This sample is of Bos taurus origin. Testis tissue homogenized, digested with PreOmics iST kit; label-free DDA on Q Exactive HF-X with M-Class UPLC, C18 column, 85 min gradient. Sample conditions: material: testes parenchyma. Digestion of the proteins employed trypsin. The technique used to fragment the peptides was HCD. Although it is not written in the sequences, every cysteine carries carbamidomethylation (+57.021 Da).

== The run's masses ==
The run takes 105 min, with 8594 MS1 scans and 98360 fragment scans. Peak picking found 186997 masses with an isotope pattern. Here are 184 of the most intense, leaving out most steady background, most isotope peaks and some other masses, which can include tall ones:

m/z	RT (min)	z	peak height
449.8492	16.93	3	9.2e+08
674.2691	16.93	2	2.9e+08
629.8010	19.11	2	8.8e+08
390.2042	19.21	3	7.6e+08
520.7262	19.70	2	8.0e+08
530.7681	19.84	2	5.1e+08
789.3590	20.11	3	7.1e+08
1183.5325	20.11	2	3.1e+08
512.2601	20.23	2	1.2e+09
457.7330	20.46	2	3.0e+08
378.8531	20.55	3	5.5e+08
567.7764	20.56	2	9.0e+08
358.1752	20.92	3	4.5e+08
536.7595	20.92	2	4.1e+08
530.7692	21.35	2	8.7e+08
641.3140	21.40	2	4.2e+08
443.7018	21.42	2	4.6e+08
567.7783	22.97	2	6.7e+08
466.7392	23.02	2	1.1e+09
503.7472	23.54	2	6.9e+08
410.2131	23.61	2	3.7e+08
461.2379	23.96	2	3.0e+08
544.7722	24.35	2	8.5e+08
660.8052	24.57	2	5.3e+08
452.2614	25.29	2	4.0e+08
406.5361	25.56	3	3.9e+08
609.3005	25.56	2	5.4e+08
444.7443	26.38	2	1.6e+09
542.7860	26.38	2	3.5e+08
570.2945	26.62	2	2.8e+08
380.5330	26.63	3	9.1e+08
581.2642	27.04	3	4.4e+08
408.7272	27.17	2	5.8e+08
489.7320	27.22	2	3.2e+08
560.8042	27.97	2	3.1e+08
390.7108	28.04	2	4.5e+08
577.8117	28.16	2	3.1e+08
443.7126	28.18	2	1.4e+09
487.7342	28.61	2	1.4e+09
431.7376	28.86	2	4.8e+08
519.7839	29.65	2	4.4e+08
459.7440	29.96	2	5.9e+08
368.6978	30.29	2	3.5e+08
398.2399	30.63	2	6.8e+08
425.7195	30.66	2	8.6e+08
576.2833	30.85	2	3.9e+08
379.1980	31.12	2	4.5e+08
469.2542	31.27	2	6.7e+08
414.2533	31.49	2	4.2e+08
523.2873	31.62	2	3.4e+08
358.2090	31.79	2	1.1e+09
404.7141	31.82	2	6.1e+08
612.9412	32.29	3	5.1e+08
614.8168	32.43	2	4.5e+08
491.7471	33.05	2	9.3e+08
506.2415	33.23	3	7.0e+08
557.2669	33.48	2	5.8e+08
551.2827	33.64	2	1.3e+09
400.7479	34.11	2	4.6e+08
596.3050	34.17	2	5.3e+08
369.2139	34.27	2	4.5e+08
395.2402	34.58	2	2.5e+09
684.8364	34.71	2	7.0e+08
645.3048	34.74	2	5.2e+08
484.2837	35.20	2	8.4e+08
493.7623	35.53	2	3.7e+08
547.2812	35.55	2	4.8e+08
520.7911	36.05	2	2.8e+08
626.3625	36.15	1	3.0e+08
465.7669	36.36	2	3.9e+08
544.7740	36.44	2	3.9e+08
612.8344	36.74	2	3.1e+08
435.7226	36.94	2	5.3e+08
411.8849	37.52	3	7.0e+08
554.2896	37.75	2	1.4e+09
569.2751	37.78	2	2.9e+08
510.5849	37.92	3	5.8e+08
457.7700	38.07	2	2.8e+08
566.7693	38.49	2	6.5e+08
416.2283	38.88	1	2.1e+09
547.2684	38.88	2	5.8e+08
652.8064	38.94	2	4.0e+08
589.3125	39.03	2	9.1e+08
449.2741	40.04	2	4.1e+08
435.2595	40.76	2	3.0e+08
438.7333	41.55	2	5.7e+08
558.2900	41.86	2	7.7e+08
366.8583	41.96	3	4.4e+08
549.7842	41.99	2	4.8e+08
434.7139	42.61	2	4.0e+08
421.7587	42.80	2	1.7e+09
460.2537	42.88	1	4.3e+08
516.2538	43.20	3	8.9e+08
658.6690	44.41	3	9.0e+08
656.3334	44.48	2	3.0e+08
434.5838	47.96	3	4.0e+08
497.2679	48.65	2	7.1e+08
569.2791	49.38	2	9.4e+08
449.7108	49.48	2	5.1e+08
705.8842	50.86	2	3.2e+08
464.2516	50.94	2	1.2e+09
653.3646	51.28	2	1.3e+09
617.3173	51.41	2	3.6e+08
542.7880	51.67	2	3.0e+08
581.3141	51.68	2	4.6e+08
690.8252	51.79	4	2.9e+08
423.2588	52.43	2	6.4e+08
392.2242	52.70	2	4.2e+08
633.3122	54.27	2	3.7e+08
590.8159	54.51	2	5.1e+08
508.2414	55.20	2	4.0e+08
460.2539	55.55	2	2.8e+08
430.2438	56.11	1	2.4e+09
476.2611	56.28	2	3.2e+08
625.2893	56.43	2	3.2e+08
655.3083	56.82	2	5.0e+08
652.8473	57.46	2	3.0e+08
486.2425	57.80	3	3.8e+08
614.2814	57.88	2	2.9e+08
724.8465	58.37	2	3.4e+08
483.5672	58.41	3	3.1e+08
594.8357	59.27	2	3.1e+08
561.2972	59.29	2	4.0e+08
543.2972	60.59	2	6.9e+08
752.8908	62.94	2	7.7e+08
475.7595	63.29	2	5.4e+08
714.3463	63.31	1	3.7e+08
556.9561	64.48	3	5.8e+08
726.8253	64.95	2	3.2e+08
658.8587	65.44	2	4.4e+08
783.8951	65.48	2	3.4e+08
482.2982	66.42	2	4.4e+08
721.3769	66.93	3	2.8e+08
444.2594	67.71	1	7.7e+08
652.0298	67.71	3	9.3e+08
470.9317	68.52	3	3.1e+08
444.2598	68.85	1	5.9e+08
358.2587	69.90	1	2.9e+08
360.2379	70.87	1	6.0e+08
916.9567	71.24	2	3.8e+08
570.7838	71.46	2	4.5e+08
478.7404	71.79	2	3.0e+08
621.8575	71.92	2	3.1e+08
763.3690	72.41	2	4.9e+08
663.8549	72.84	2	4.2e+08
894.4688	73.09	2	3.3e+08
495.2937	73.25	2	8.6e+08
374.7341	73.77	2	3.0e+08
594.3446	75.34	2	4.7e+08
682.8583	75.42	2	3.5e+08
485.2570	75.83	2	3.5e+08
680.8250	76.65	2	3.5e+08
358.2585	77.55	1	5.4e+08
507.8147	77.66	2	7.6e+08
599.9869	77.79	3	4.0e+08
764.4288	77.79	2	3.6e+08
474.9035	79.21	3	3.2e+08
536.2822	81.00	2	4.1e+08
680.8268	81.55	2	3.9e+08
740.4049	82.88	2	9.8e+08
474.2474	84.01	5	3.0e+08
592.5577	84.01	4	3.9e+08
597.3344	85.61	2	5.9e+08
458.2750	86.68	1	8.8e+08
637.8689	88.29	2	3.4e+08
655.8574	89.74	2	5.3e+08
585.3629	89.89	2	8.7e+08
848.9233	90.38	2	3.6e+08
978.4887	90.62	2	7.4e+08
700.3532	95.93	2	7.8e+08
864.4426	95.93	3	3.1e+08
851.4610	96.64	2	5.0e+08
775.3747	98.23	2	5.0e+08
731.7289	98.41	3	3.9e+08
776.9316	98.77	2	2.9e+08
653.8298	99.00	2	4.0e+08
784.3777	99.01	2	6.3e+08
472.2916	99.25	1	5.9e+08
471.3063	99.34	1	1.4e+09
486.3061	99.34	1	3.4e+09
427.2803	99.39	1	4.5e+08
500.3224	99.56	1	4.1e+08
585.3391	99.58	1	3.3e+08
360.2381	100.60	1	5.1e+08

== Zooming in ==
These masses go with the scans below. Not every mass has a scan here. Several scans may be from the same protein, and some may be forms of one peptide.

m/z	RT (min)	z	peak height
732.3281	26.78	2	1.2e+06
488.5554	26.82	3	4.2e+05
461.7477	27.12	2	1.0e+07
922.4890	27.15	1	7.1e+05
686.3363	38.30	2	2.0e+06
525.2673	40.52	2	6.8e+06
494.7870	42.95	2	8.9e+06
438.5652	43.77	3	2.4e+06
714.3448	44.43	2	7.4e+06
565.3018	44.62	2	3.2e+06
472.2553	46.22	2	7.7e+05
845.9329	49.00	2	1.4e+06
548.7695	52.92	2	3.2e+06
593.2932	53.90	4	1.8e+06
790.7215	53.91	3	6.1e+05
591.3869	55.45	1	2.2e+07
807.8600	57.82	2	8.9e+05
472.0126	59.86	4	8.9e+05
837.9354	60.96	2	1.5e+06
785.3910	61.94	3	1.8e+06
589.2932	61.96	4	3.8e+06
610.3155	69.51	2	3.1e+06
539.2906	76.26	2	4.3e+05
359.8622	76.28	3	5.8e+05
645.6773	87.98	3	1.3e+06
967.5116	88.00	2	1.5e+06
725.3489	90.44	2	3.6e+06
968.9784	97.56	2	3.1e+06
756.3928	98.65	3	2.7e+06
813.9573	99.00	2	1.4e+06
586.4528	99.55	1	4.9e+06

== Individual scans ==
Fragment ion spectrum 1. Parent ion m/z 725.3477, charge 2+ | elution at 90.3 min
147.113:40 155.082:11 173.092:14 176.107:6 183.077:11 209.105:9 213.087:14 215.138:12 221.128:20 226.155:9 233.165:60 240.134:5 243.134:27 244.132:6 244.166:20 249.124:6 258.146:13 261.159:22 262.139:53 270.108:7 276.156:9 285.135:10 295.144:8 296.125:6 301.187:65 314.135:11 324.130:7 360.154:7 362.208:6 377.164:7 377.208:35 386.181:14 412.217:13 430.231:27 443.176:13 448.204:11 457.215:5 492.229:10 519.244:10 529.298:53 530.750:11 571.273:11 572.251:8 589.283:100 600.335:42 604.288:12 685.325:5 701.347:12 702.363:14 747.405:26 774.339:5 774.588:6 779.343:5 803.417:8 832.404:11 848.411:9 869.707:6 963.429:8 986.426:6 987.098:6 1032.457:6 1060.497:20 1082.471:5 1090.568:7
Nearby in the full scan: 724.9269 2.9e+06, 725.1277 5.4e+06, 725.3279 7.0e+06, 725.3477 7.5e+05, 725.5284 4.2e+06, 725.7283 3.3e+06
Peptide call: LEFPDFPIDDNK, confident
From: Basement membrane-specific heparan sulfate proteoglycan core protein (LAMA1, F1MEG3)
Identified fragments: 147.11 y1, 215.14 a2, 243.13 b2, 244.13 y2-NH3, 261.16 y2, 362.21 a3, 530.75 y9^2, 604.29 y5, 701.35 y6, 848.41 y7, 963.43 y8, 1060.50 y9

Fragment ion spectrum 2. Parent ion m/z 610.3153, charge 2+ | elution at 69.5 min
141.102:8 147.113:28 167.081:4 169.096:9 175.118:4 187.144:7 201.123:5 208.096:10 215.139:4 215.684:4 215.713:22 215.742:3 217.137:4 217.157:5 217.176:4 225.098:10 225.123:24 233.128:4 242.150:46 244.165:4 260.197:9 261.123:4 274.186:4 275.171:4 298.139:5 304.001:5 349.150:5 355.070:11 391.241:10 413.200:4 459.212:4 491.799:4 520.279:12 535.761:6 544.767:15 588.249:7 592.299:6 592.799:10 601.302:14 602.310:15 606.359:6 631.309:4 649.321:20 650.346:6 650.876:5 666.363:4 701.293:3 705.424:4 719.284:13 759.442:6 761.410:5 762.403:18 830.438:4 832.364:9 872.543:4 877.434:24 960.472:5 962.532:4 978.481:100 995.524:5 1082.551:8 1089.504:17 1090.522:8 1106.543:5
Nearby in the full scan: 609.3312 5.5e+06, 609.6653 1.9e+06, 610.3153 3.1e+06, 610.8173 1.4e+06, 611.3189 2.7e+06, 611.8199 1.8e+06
Peptide call: LQTDIEEMIK, confident
From: Basement membrane-specific heparan sulfate proteoglycan core protein (LAMA1, F1MEG3)
Identified fragments: 147.11 y1, 225.12 b2-NH3, 242.15 b2, 260.20 y2, 391.24 y3, 520.28 y4, 544.77 y9-H2O^2, 631.31 y5-H2O, 649.32 y5, 762.40 y6, 877.43 y7, 960.47 y8-H2O, 978.48 y8, 1089.50 y9-NH3, 1106.54 y9

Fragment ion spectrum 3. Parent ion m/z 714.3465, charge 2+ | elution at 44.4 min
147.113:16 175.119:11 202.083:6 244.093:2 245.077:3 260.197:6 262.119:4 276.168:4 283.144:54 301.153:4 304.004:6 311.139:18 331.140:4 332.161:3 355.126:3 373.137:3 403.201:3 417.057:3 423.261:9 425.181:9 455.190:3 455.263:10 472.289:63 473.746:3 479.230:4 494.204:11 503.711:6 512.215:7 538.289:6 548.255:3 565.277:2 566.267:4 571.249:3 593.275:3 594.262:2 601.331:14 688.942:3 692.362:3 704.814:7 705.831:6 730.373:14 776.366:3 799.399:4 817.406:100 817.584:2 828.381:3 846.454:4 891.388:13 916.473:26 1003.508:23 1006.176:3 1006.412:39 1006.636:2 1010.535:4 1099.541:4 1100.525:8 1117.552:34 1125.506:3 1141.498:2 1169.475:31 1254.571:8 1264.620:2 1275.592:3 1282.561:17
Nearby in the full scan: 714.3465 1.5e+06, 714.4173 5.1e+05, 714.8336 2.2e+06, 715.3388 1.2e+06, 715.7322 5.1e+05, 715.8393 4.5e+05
Peptide call: YFNSVSEEPVTR, confident
From: Basement membrane-specific heparan sulfate proteoglycan core protein (LAMA1, F1MEG3)
Identified fragments: 175.12 y1, 202.08 internal-NS, 262.12 internal-FN, 276.17 y2, 283.14 a2, 301.15 internal-NSV, 311.14 b2, 425.18 b3, 455.26 y4-NH3, 472.29 y4, 494.20 b4-H2O, 512.22 b4, 593.28 b5-H2O, 594.26 b5-NH3, 601.33 y5, 705.83 parent-NH3^2, 730.37 y6, 799.40 y7-H2O, 817.41 y7, 916.47 y8, 1003.51 y9, 1099.54 y10-H2O, 1100.53 y10-NH3, 1117.55 y10, 1264.62 y11

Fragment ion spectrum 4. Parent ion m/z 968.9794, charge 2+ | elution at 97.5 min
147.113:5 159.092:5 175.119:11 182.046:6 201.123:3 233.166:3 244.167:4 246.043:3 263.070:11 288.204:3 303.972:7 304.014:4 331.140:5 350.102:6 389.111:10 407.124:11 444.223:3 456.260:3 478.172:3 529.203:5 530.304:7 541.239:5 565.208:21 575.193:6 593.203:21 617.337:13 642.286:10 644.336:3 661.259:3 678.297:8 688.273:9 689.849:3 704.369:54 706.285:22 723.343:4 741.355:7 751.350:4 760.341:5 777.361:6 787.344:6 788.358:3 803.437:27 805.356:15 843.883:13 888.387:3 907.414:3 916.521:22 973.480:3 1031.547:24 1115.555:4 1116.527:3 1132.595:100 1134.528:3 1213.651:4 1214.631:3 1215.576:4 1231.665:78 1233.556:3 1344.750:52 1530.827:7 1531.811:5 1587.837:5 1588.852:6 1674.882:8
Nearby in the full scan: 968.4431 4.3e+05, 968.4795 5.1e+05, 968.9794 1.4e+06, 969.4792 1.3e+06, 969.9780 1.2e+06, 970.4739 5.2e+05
Peptide call: DM(+15.99)SGWLVTDLVSSNQIR, confident
From: Basement membrane-specific heparan sulfate proteoglycan core protein (LAMA1, F1MEG3)
Identified fragments: 159.09 immonium W, 175.12 y1, 201.12 internal-VT, 263.07 b2, 288.20 y2, 331.14 internal-SGW, 350.10 b3, 389.11 b4-H2O, 407.12 b4, 444.22 internal-SGWL, 456.26 internal-GWLV, 478.17 internal-M(+15.99)SGW, 529.20 b5-CH4SO, 530.30 y4, 565.21 a5, 575.19 b5-H2O, 593.20 b5, 617.34 y5, 642.29 b6-CH4SO, 688.27 b6-H2O, 704.37 y6, 706.29 b6, 741.36 b7-CH4SO, 777.36 a7, 787.34 b7-H2O, 803.44 y7, 805.36 b7, 888.39 b8-H2O, 916.52 y8, 1031.55 y9, 1132.60 y10, 1213.65 y11-H2O, 1214.63 y11-NH3, 1215.58 b11-H2O, 1231.67 y11, 1344.75 y12, 1530.83 y13, 1587.84 y14, 1588.85 y14 iso1, 1674.88 y15

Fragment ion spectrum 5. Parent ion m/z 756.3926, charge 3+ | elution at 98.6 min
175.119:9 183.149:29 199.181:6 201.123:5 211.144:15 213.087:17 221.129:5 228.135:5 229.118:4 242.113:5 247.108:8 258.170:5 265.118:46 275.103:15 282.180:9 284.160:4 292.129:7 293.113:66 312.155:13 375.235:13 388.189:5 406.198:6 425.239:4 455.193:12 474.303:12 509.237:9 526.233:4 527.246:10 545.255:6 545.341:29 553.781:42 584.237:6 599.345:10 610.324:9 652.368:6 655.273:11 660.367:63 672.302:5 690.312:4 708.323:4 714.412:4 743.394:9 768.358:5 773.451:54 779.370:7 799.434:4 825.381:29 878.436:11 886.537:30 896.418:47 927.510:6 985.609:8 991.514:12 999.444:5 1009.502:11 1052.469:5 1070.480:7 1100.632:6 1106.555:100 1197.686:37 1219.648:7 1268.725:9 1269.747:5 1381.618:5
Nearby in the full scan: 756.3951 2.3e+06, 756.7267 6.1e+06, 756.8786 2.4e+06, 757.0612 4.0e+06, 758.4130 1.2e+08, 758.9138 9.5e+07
Peptide call: GTTEGVYYQAPDVLLDAVTVR, confident
From: Basement membrane-specific heparan sulfate proteoglycan core protein (LAMA1, F1MEG3)
Identified fragments: 175.12 y1, 242.11 b3-H2O, 312.16 internal-PDV, 375.24 y3, 425.24 internal-PDVL, 455.19 internal-YYQ, 474.30 y4, 526.23 internal-YYQA, 527.25 b6-H2O, 545.26 b6, 545.34 y5, 599.35 y11^2, 660.37 y6, 690.31 b7-H2O, 708.32 b7, 773.45 y7, 886.54 y8, 985.61 y9, 999.44 b9, 1052.47 b10-H2O, 1070.48 b10, 1100.63 y10, 1197.69 y11, 1268.73 y12, 1381.62 b13

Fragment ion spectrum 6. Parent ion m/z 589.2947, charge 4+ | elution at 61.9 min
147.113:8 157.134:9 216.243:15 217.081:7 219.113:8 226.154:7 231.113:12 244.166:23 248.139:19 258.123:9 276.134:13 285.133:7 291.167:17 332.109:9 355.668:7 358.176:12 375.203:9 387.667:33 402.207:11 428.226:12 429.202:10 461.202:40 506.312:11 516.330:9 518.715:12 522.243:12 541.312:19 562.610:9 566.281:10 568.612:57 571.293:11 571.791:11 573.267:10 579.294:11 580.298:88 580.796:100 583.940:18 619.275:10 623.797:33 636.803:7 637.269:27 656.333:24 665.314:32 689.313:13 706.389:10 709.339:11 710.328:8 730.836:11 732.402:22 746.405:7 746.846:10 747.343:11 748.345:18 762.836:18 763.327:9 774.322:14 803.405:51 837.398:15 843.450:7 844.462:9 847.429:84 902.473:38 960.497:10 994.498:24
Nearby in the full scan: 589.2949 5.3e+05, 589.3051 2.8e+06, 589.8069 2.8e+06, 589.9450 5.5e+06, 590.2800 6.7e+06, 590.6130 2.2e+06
Peptide call: ALLHAPTGTYGDGQEHSISMIR, fairly confident
From: Basement membrane-specific heparan sulfate proteoglycan core protein (LAMA1, F1MEG3)
Identified fragments: 157.13 a2, 506.31 b5, 579.29 y10^2, 636.80 y11^2, 665.31 y12^2, 706.39 y6, 746.85 y13^2, 747.34 y13^2 iso1, 843.45 y7, 844.46 b9-H2O
Likely co-fragmented peptide: RVFITDDFHDM(+15.99)MPK (3+), giving 147.11 y1, 244.17 y2, 375.20 y3, 516.33 b4, 522.24 y4, 637.27 y5, 732.40 b6, 774.32 y6, 847.43 b7, 994.50 b8

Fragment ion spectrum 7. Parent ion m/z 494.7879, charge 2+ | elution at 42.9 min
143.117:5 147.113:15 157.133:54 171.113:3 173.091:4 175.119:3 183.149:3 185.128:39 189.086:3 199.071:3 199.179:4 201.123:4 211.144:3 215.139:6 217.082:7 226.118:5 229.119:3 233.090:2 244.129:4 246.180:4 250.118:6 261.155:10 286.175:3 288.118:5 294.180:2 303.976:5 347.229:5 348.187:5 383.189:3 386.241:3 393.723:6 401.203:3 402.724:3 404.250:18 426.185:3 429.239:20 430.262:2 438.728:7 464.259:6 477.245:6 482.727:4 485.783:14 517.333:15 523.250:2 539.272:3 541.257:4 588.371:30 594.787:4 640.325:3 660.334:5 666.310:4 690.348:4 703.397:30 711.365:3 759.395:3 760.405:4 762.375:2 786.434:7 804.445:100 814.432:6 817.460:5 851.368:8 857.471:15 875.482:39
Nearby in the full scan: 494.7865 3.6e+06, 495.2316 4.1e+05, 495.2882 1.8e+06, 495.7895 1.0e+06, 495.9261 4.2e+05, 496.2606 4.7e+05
Peptide call: LATDALGTVK, confident
From: Basement membrane-specific heparan sulfate proteoglycan core protein (LAMA1, F1MEG3)
Identified fragments: 143.12 internal-LG-CO, 147.11 y1, 157.13 a2, 171.11 internal-LG, 173.09 internal-AT, 185.13 b2, 189.09 internal-TD-CO, 199.07 internal-TD-H2O, 201.12 internal-TV, 217.08 internal-TD, 246.18 y2, 286.18 b3, 288.12 internal-ATD, 347.23 y3, 383.19 b4-H2O, 386.24 y4-H2O, 393.72 y8-H2O^2, 401.20 b4, 402.72 y8^2, 404.25 y4, 429.24 y9-H2O^2, 485.78 parent-H2O^2, 517.33 y5, 588.37 y6, 703.40 y7, 786.43 y8-H2O, 804.45 y8, 857.47 y9-H2O, 875.48 y9

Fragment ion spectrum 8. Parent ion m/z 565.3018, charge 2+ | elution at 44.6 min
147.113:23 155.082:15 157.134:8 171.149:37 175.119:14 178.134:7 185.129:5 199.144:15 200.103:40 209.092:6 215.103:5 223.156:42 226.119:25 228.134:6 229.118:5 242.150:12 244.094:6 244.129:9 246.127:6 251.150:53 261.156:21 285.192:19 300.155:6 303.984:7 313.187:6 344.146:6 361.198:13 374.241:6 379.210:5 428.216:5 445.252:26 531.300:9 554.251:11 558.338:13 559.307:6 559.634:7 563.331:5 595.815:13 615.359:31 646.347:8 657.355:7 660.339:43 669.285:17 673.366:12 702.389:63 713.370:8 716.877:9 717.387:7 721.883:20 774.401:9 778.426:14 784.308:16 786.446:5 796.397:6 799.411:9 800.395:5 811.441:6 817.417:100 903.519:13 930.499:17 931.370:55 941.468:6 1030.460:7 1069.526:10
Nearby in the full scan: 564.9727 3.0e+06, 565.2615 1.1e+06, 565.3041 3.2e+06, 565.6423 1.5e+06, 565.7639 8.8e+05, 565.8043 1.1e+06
Peptide call: AGALDSGLGNVR, confident
From: Basement membrane-specific heparan sulfate proteoglycan core protein (LAMA1, F1MEG3)
Identified fragments: 175.12 y1, 200.10 b3, 228.13 internal-GLG, 242.15 internal-GAL, 285.19 a4, 300.16 internal-ALD, 313.19 b4, 428.22 b5, 445.25 y4, 558.34 y5, 615.36 y6, 702.39 y7, 799.41 y8-H2O, 800.40 y8-NH3, 817.42 y8, 930.50 y9

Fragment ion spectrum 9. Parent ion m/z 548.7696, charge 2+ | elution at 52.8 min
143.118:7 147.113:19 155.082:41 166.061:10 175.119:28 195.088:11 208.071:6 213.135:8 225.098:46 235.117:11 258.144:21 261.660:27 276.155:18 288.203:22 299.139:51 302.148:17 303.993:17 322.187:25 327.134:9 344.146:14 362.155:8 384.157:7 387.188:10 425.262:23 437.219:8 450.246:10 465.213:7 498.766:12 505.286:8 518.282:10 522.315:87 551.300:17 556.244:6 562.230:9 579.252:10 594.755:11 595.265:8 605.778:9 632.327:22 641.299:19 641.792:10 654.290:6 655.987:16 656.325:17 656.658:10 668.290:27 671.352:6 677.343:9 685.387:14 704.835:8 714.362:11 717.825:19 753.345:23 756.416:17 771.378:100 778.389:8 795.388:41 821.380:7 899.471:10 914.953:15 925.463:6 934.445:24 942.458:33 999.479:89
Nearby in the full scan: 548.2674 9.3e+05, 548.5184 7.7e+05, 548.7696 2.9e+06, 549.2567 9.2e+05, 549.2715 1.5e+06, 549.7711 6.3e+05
Peptide call: PGFYNLEEK, confident
From: Basement membrane-specific heparan sulfate proteoglycan core protein (LAMA1, F1MEG3)
Identified fragments: 147.11 y1, 155.08 b2, 258.14 y2-H2O, 276.16 y2, 302.15 b3, 387.19 y3-H2O, 437.22 a4, 465.21 b4, 518.28 y4, 562.23 b5-NH3, 579.25 b5, 632.33 y5, 795.39 y6, 821.38 b7, 942.46 y7, 999.48 y8

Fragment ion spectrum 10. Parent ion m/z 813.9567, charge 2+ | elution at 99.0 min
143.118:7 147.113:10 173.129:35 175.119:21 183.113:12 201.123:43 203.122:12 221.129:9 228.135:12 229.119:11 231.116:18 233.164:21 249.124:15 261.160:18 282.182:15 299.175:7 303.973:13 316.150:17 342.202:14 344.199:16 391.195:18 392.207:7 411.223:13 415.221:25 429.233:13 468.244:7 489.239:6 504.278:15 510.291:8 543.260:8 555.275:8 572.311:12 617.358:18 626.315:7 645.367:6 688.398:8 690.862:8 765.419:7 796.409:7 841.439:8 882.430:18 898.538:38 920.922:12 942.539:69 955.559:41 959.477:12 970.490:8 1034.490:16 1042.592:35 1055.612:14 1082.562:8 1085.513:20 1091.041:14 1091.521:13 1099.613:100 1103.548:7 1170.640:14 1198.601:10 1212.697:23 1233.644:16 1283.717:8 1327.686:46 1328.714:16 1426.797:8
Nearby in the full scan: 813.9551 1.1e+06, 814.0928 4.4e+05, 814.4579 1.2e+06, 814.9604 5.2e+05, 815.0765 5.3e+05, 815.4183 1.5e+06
Peptide call: VTVDLGSGPLALITDR, confident
From: Basement membrane-specific heparan sulfate proteoglycan core protein (LAMA1, F1MEG3)
Identified fragments: 173.13 a2, 175.12 y1, 183.11 b2-H2O, 201.12 b2, 229.12 internal-DL, 282.18 b3-H2O, 316.15 internal-TVD, 391.20 y3, 415.22 b4, 429.23 internal-TVDL, 504.28 y4, 510.29 b5-H2O, 617.36 y5, 688.40 y6, 898.54 y8, 955.56 y9, 1042.59 y10, 1099.61 y11, 1212.70 y12, 1426.80 y14

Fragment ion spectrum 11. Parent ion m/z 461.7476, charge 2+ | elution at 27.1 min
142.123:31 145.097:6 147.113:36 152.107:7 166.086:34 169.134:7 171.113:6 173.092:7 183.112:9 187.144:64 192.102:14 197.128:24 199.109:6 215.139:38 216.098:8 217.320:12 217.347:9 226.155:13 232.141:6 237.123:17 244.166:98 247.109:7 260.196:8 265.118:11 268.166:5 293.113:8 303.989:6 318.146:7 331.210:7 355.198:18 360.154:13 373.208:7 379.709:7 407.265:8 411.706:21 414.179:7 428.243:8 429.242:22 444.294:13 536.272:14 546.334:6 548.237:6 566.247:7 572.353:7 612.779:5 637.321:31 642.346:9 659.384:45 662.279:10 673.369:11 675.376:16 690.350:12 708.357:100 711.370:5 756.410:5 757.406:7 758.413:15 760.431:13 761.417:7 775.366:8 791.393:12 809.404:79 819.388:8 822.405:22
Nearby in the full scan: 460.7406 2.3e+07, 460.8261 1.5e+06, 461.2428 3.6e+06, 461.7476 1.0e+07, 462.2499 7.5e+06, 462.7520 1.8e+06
Peptide call: ITATYEPK, confident
From: Basement membrane-specific heparan sulfate proteoglycan core protein (LAMA1, F1MEG3)
Identified fragments: 145.10 internal-TA-CO, 147.11 y1, 173.09 internal-TA, 187.14 a2, 197.13 b2-H2O, 215.14 b2, 226.16 y2-H2O, 237.12 internal-TY-CO, 244.17 y2, 247.11 internal-TY-H2O, 265.12 internal-TY, 268.17 b3-H2O, 293.11 internal-YE, 355.20 y3-H2O, 373.21 y3, 536.27 y4, 637.32 y5, 690.35 y6-H2O, 708.36 y6, 791.39 y7-H2O, 809.40 y7

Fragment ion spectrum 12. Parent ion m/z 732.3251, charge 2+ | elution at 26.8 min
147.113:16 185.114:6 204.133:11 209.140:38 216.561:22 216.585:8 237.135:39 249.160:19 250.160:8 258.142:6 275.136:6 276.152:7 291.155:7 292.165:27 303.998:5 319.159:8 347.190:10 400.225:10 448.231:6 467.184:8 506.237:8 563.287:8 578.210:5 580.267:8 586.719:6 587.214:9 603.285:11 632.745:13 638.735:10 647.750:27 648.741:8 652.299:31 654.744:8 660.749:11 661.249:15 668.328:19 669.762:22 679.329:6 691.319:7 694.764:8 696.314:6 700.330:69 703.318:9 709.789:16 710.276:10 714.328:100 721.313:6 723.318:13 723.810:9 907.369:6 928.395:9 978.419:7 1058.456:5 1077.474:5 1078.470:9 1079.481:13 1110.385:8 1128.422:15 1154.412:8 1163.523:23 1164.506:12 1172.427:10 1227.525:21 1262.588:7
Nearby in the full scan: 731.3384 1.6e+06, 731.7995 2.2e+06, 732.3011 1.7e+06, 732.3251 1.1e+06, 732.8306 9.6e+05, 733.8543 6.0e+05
Peptide call: HVDDLVM(+15.99)QM(+15.99)SEK, fairly confident
From: Basement membrane-specific heparan sulfate proteoglycan core protein (LAMA1, F1MEG3)
Identified fragments: 147.11 y1, 209.14 a2, 237.14 b2, 258.14 y2-H2O, 276.15 y2, 467.18 b4, 580.27 b5, 679.33 b6, 721.31 y6-CH4SO, 723.32 parent-H2O^2, 723.81 parent-NH3^2, 1227.53 y10, 1262.59 y11-CH4SO

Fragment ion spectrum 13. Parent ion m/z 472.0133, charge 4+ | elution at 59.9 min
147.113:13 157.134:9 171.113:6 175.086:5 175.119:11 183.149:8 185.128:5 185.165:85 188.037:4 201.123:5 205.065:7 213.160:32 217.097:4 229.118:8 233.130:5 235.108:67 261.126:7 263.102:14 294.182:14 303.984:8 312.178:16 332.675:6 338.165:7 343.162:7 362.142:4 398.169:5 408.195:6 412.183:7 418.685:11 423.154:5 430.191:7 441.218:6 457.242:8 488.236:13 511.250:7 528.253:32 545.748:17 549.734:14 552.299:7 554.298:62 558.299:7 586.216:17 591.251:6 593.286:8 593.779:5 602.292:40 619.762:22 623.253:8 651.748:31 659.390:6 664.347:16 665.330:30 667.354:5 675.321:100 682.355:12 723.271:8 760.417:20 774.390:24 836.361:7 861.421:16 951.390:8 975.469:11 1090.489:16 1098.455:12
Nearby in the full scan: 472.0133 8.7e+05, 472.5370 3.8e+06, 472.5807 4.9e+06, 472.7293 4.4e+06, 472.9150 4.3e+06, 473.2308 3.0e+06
Peptide call: unknown

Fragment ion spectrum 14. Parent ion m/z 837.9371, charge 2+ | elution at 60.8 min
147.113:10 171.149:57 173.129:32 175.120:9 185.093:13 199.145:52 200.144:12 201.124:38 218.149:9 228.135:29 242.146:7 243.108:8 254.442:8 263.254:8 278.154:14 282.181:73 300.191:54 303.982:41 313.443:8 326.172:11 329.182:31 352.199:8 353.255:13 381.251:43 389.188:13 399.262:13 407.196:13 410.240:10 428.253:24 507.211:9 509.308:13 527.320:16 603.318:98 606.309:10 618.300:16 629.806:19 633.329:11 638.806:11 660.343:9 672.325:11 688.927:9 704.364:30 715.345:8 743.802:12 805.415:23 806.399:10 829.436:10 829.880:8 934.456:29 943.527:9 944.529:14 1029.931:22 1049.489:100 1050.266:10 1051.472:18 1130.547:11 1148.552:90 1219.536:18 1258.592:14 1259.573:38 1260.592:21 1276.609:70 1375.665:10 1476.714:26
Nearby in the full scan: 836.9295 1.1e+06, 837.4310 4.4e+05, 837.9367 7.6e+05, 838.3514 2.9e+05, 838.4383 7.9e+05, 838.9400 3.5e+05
Peptide call: VVTVQVDETTPVEMK, confident
From: Basement membrane-specific heparan sulfate proteoglycan core protein (LAMA1, F1MEG3)
Identified fragments: 147.11 y1, 171.15 a2, 173.13 internal-VT-CO, 199.15 b2, 201.12 internal-VT, 228.14 internal-VQ, 278.15 y2, 282.18 b3-H2O, 300.19 b3, 326.17 internal-PVE, 329.18 internal-TVQ, 381.25 b4-H2O, 389.19 y3-H2O, 399.26 b4, 407.20 y3, 428.25 internal-VTVQ, 509.31 b5-H2O, 527.32 b5, 603.32 y5, 629.81 y11-H2O^2, 638.81 y11^2, 704.36 y6, 805.42 y7, 934.46 y8, 1049.49 y9, 1130.55 y10-H2O, 1148.55 y10, 1258.59 y11-H2O, 1259.57 y11-NH3, 1276.61 y11, 1375.67 y12, 1476.71 y13

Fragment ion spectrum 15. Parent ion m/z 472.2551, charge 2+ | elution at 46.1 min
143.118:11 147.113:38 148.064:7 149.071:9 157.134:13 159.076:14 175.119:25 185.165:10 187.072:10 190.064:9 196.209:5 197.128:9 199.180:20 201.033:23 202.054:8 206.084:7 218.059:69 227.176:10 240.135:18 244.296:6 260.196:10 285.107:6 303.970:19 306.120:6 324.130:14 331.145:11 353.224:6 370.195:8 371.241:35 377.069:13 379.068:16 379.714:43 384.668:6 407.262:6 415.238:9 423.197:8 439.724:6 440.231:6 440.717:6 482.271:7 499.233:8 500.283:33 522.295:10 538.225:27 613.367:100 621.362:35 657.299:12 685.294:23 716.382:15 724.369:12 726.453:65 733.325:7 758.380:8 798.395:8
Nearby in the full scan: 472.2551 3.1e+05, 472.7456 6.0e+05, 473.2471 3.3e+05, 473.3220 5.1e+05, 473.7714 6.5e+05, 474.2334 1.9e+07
Peptide call: GCILEPVR, confident
From: Basement membrane-specific heparan sulfate proteoglycan core protein (LAMA1, F1MEG3)
Identified fragments: 175.12 y1, 190.06 a2, 218.06 b2, 331.15 b3, 371.24 y3, 482.27 y4-H2O, 500.28 y4, 613.37 y5, 726.45 y6

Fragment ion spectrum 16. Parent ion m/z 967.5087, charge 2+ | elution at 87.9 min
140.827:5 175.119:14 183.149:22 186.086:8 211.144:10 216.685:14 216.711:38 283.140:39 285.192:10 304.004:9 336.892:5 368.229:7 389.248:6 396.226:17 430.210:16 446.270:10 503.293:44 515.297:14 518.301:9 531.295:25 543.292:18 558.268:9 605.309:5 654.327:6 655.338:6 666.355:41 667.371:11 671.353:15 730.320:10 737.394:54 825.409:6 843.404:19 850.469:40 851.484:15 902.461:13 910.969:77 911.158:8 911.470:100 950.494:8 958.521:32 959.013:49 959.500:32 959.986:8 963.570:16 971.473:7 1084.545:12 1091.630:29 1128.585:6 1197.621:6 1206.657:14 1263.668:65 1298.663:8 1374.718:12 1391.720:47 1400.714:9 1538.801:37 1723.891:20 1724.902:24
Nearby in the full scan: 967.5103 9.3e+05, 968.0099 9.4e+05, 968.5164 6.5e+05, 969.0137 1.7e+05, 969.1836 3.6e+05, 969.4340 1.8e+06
Peptide call: LPGQFQGDQLLAYGGTLR, confident
From: Basement membrane-specific heparan sulfate proteoglycan core protein (LAMA1, F1MEG3)
Identified fragments: 175.12 y1, 183.15 a2, 186.09 internal-GQ, 211.14 b2, 283.14 internal-PGQ, 368.23 a4, 389.25 y3, 396.23 b4, 430.21 internal-PGQF, 446.27 y4, 503.29 y5, 515.30 a5, 543.29 b5, 558.27 internal-PGQFQ, 654.33 b6-NH3, 666.36 y6, 671.35 b6, 737.39 y7, 825.41 y15-NH3^2, 843.40 b8, 850.47 y8, 902.46 y17-NH3^2, 910.97 y17^2, 911.47 y17^2 iso1, 958.52 parent-H2O^2, 959.01 parent-NH3^2, 963.57 y9, 971.47 b9, 1084.55 b10, 1091.63 y10, 1197.62 b11, 1206.66 y11, 1263.67 y12, 1374.72 y13-NH3, 1391.72 y13, 1538.80 y14, 1723.89 y16, 1724.90 y16 iso1

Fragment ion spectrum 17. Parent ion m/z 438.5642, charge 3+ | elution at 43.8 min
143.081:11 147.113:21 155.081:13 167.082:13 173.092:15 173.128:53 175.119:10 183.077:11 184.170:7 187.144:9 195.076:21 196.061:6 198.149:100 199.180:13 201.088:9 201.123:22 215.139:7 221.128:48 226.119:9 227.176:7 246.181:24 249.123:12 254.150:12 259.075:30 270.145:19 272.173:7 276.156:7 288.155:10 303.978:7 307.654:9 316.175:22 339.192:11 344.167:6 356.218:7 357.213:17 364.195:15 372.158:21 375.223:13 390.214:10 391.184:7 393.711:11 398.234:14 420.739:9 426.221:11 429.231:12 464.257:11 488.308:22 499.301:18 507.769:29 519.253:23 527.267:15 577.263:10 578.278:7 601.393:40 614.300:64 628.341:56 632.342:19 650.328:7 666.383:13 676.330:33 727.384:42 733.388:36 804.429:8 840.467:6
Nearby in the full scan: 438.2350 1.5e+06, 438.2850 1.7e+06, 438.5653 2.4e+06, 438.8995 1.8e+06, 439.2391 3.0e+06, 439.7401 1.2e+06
Peptide call: EAVSSLLSTHNR, confident
From: Basement membrane-specific heparan sulfate proteoglycan core protein (LAMA1, F1MEG3)
Identified fragments: 173.09 a2, 175.12 y1, 183.08 b2-H2O, 201.09 b2, 270.15 internal-SSL-H2O, 288.16 internal-SSL, 307.65 y5^2, 364.20 y6^2, 420.74 y7^2, 426.22 y3, 464.26 y8^2, 507.77 y9^2, 527.27 y4, 614.30 y5, 727.38 y6, 840.47 y7
Likely co-fragmented peptide: AATLEGWK (2+), giving 143.08 b2, 147.11 y1, 357.21 b4, 390.21 y3, 519.25 y4, 632.34 y5, 733.39 y6, 804.43 y7

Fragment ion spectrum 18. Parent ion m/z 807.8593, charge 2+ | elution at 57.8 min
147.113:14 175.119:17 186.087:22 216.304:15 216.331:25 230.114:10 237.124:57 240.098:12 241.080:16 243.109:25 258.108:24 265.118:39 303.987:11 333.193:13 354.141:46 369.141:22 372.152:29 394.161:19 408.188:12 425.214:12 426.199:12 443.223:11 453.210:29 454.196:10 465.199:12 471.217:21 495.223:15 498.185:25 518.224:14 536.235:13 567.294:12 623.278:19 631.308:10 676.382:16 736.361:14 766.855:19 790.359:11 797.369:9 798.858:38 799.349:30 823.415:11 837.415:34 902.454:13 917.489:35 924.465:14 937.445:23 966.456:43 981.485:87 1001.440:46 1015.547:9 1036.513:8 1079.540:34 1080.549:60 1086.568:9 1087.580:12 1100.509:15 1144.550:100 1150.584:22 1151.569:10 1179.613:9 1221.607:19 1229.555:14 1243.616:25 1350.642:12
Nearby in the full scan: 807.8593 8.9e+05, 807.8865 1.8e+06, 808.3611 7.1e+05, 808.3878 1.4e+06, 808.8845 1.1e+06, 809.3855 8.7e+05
Peptide call: QEQEVGM(+15.99)TESFWK, confident
From: Basement membrane-specific heparan sulfate proteoglycan core protein (LAMA1, F1MEG3)
Identified fragments: 147.11 y1, 230.11 a2, 240.10 b2-H2O, 241.08 b2-NH3, 258.11 b2, 333.19 y2, 369.14 b3-NH3, 465.20 internal-TESF, 498.19 b4-NH3, 567.29 y4, 798.86 parent-H2O^2, 799.35 parent-NH3^2, 937.45 y8-CH4SO, 1001.44 y8, 1036.51 y9-CH4SO, 1100.51 y9, 1229.56 y10

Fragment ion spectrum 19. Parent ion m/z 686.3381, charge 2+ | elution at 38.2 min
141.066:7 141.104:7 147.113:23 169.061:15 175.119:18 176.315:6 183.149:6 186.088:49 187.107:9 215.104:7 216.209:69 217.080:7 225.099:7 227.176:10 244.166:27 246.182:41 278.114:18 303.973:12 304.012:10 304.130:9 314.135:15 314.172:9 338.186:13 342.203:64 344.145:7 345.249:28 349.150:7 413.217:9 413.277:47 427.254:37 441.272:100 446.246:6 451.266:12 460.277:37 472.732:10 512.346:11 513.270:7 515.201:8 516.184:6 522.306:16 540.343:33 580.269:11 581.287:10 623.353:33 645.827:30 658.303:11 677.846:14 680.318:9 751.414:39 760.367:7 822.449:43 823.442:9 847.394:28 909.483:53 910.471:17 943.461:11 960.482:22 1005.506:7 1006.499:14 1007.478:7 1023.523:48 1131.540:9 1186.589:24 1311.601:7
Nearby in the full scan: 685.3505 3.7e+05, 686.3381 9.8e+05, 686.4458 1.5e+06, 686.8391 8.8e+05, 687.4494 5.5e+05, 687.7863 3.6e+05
Peptide call: ANYNSAQTALYR, confident
From: Basement membrane-specific heparan sulfate proteoglycan core protein (LAMA1, F1MEG3)
Identified fragments: 169.06 b2-NH3, 175.12 y1, 186.09 b2, 338.19 y2, 349.15 b3, 451.27 y3, 522.31 y4, 623.35 y5, 751.41 y6, 822.45 y7, 909.48 y8, 1005.51 y9-H2O, 1006.50 y9-NH3, 1023.52 y9, 1186.59 y10

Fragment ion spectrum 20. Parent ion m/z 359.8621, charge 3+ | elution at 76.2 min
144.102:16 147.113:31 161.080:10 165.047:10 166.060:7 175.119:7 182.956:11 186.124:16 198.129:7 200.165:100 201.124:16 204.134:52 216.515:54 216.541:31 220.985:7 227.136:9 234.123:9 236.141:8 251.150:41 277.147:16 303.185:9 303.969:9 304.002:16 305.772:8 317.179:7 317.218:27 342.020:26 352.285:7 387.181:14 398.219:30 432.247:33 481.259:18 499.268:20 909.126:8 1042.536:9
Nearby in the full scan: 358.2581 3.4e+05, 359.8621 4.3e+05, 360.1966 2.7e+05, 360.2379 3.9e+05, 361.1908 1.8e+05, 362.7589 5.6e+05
Peptide call: LHFTFDLGK, confident
From: Basement membrane-specific heparan sulfate proteoglycan core protein (LAMA1, F1MEG3)
Identified fragments: 147.11 y1, 186.12 y2-H2O, 204.13 y2, 251.15 b2, 317.22 y3, 398.22 b3, 432.25 y4, 481.26 b4-H2O, 499.27 b4

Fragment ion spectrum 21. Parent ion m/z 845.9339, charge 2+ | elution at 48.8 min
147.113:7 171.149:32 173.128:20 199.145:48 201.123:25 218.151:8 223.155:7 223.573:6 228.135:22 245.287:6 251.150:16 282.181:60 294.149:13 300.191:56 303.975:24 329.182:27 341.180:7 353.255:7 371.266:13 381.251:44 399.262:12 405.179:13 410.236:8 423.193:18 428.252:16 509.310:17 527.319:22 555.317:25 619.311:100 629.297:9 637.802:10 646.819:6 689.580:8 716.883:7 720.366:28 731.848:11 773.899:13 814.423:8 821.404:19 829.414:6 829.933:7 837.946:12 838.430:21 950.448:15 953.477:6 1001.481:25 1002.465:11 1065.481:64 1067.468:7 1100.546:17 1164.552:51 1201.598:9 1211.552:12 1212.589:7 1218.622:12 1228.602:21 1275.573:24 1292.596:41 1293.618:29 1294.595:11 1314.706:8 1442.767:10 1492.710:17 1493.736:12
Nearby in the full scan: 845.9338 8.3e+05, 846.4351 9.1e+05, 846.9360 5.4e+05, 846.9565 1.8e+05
Compared with scan 14, the neutral mass is about 15.99 Da heavier. Recurring here: scan 14's b2, b3, b4, b5 and y1. Shifted by that mass: that scan's y2 to 294.15, y3 to 423.19, y5 to 619.31, y6 to 720.37, y7 to 821.40.
Peptide call: VVTVQVDETTPVEM(+15.99)K, confident
From: Basement membrane-specific heparan sulfate proteoglycan core protein (LAMA1, F1MEG3)
Identified fragments: 147.11 y1, 171.15 a2, 173.13 internal-VT-CO, 199.15 b2, 201.12 internal-VT, 228.14 internal-VQ, 282.18 b3-H2O, 294.15 y2, 300.19 b3, 329.18 internal-TVQ, 371.27 a4, 381.25 b4-H2O, 399.26 b4, 405.18 y3-H2O, 423.19 y3, 428.25 internal-VTVQ, 509.31 b5-H2O, 527.32 b5, 555.32 y5-CH4SO, 619.31 y5, 637.80 y11-H2O^2, 720.37 y6, 821.40 y7, 950.45 y8, 953.48 b9-H2O, 1001.48 y9-CH4SO, 1065.48 y9, 1100.55 y10-CH4SO, 1164.55 y10, 1228.60 y11-CH4SO, 1275.57 y11-NH3, 1292.60 y11, 1492.71 y13

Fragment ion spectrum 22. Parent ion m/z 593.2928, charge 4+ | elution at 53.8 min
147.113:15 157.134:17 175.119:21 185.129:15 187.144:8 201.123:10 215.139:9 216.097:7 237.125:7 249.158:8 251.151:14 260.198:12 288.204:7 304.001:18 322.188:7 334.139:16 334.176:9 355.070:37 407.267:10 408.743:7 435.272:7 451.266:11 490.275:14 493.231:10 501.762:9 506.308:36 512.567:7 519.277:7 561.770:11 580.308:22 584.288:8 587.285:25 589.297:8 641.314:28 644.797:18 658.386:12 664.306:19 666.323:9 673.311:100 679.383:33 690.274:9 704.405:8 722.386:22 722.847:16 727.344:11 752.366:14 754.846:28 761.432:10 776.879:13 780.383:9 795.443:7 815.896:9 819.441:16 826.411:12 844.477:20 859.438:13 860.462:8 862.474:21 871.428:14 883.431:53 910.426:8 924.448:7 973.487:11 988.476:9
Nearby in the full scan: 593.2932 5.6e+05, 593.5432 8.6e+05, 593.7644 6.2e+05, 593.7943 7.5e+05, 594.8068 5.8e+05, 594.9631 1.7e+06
Compared with scan 6, the neutral mass is about 15.99 Da heavier. Shared peaks include that scan's b5. Moved by the same mass, divided by the ion's charge: that scan's y6 to 722.39, y7 to 859.44, y10^2 to 587.29, y11^2 to 644.80, y12^2 to 673.31.
Peptide call: ALLHAPTGTYGDGQEHSISM(+15.99)IR, confident
From: Basement membrane-specific heparan sulfate proteoglycan core protein (LAMA1, F1MEG3)
Identified fragments: 157.13 a2, 175.12 y1, 185.13 b2, 201.12 internal-SI, 251.15 internal-LH, 288.20 y2, 322.19 internal-LHA, 435.27 b4, 506.31 b5, 587.29 y10^2, 641.31 y12-CH4SO^2, 644.80 y11^2, 658.39 y6-CH4SO, 664.31 y12-H2O^2, 673.31 y12^2, 704.41 b7, 722.39 y6, 722.85 y13-CH4SO^2, 754.85 y13^2, 761.43 b8, 795.44 y7-CH4SO, 815.90 b16-H2O^2, 844.48 b9-H2O, 859.44 y7, 862.47 b9, 988.48 y8

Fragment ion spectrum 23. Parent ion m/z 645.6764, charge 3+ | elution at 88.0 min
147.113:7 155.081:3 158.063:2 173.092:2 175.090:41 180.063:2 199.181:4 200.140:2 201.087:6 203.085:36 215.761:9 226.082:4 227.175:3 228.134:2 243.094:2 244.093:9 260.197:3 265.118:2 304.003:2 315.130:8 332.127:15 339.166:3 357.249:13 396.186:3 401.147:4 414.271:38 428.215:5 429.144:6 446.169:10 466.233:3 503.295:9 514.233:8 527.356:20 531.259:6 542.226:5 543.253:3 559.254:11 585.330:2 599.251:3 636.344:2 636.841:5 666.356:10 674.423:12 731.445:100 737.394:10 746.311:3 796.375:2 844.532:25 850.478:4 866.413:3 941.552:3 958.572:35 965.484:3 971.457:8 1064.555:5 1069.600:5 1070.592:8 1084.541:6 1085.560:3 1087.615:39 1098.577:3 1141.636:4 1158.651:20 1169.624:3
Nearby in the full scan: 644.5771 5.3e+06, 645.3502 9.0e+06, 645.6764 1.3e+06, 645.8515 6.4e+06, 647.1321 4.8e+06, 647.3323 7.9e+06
Peptide call: LPGQFQGDQLLAYGGTLR isolated at M+1, tentative
From: Basement membrane-specific heparan sulfate proteoglycan core protein (LAMA1, F1MEG3), if the peptide is right
Identified fragments: 503.30 y5, 666.36 y6, 737.39 y7, 850.48 y8, 971.46 b9, 1084.54 b10

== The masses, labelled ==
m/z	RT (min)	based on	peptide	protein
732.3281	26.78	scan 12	HVDDLVM(+15.99)QM(+15.99)SEK	LAMA1
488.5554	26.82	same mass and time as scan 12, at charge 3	HVDDLVM(+15.99)QM(+15.99)SEK	LAMA1
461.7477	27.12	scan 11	ITATYEPK	LAMA1
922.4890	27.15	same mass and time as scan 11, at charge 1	ITATYEPK	LAMA1
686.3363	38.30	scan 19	ANYNSAQTALYR	LAMA1
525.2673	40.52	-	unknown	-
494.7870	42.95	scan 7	LATDALGTVK	LAMA1
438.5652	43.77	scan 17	EAVSSLLSTHNR	LAMA1
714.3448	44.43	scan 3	YFNSVSEEPVTR	LAMA1
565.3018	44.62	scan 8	AGALDSGLGNVR	LAMA1
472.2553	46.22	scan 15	GCILEPVR	LAMA1
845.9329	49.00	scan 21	VVTVQVDETTPVEM(+15.99)K	LAMA1
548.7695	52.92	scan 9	PGFYNLEEK	LAMA1
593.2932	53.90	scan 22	ALLHAPTGTYGDGQEHSISM(+15.99)IR	LAMA1
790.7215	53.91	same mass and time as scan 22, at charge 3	ALLHAPTGTYGDGQEHSISM(+15.99)IR	LAMA1
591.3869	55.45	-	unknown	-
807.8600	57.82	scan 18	QEQEVGM(+15.99)TESFWK	LAMA1
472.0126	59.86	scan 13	unknown	-
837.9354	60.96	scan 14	VVTVQVDETTPVEMK	LAMA1
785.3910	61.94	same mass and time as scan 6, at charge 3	ALLHAPTGTYGDGQEHSISMIR	LAMA1
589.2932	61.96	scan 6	ALLHAPTGTYGDGQEHSISMIR	LAMA1
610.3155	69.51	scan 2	LQTDIEEMIK	LAMA1
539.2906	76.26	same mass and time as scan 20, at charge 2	LHFTFDLGK	LAMA1
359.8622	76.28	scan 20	LHFTFDLGK	LAMA1
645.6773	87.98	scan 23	LPGQFQGDQLLAYGGTLR isolated at M+1 (uncertain)	LAMA1, if the peptide is right
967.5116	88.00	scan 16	LPGQFQGDQLLAYGGTLR	LAMA1
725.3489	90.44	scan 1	LEFPDFPIDDNK	LAMA1
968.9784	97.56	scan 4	DM(+15.99)SGWLVTDLVSSNQIR	LAMA1
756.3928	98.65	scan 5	GTTEGVYYQAPDVLLDAVTVR	LAMA1
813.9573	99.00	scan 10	VTVDLGSGPLALITDR	LAMA1
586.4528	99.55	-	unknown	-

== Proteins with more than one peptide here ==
- Scans 1, 2, 3, 4, 5, 6, 7, 8, 9, 10, 11, 12, 14, 15, 16, 17, 18, 19, 20, 21 and 22: 19 peptides of Basement membrane-specific heparan sulfate proteoglycan core protein (LAMA1, F1MEG3). These scans cover residues 491-499, 528-544, 677-688, 1192-1212, 1224-1241, 1286-1310, 1667-1676, 1752-1763, 1855-1866, 1886-1897, 1923-1932, 2193-2204, 2369-2384, 2484-2491, 2572-2593, 2597-2611, 2787-2795 and 2974-2981 of its 3089 residues. Scan 23 may belong here too.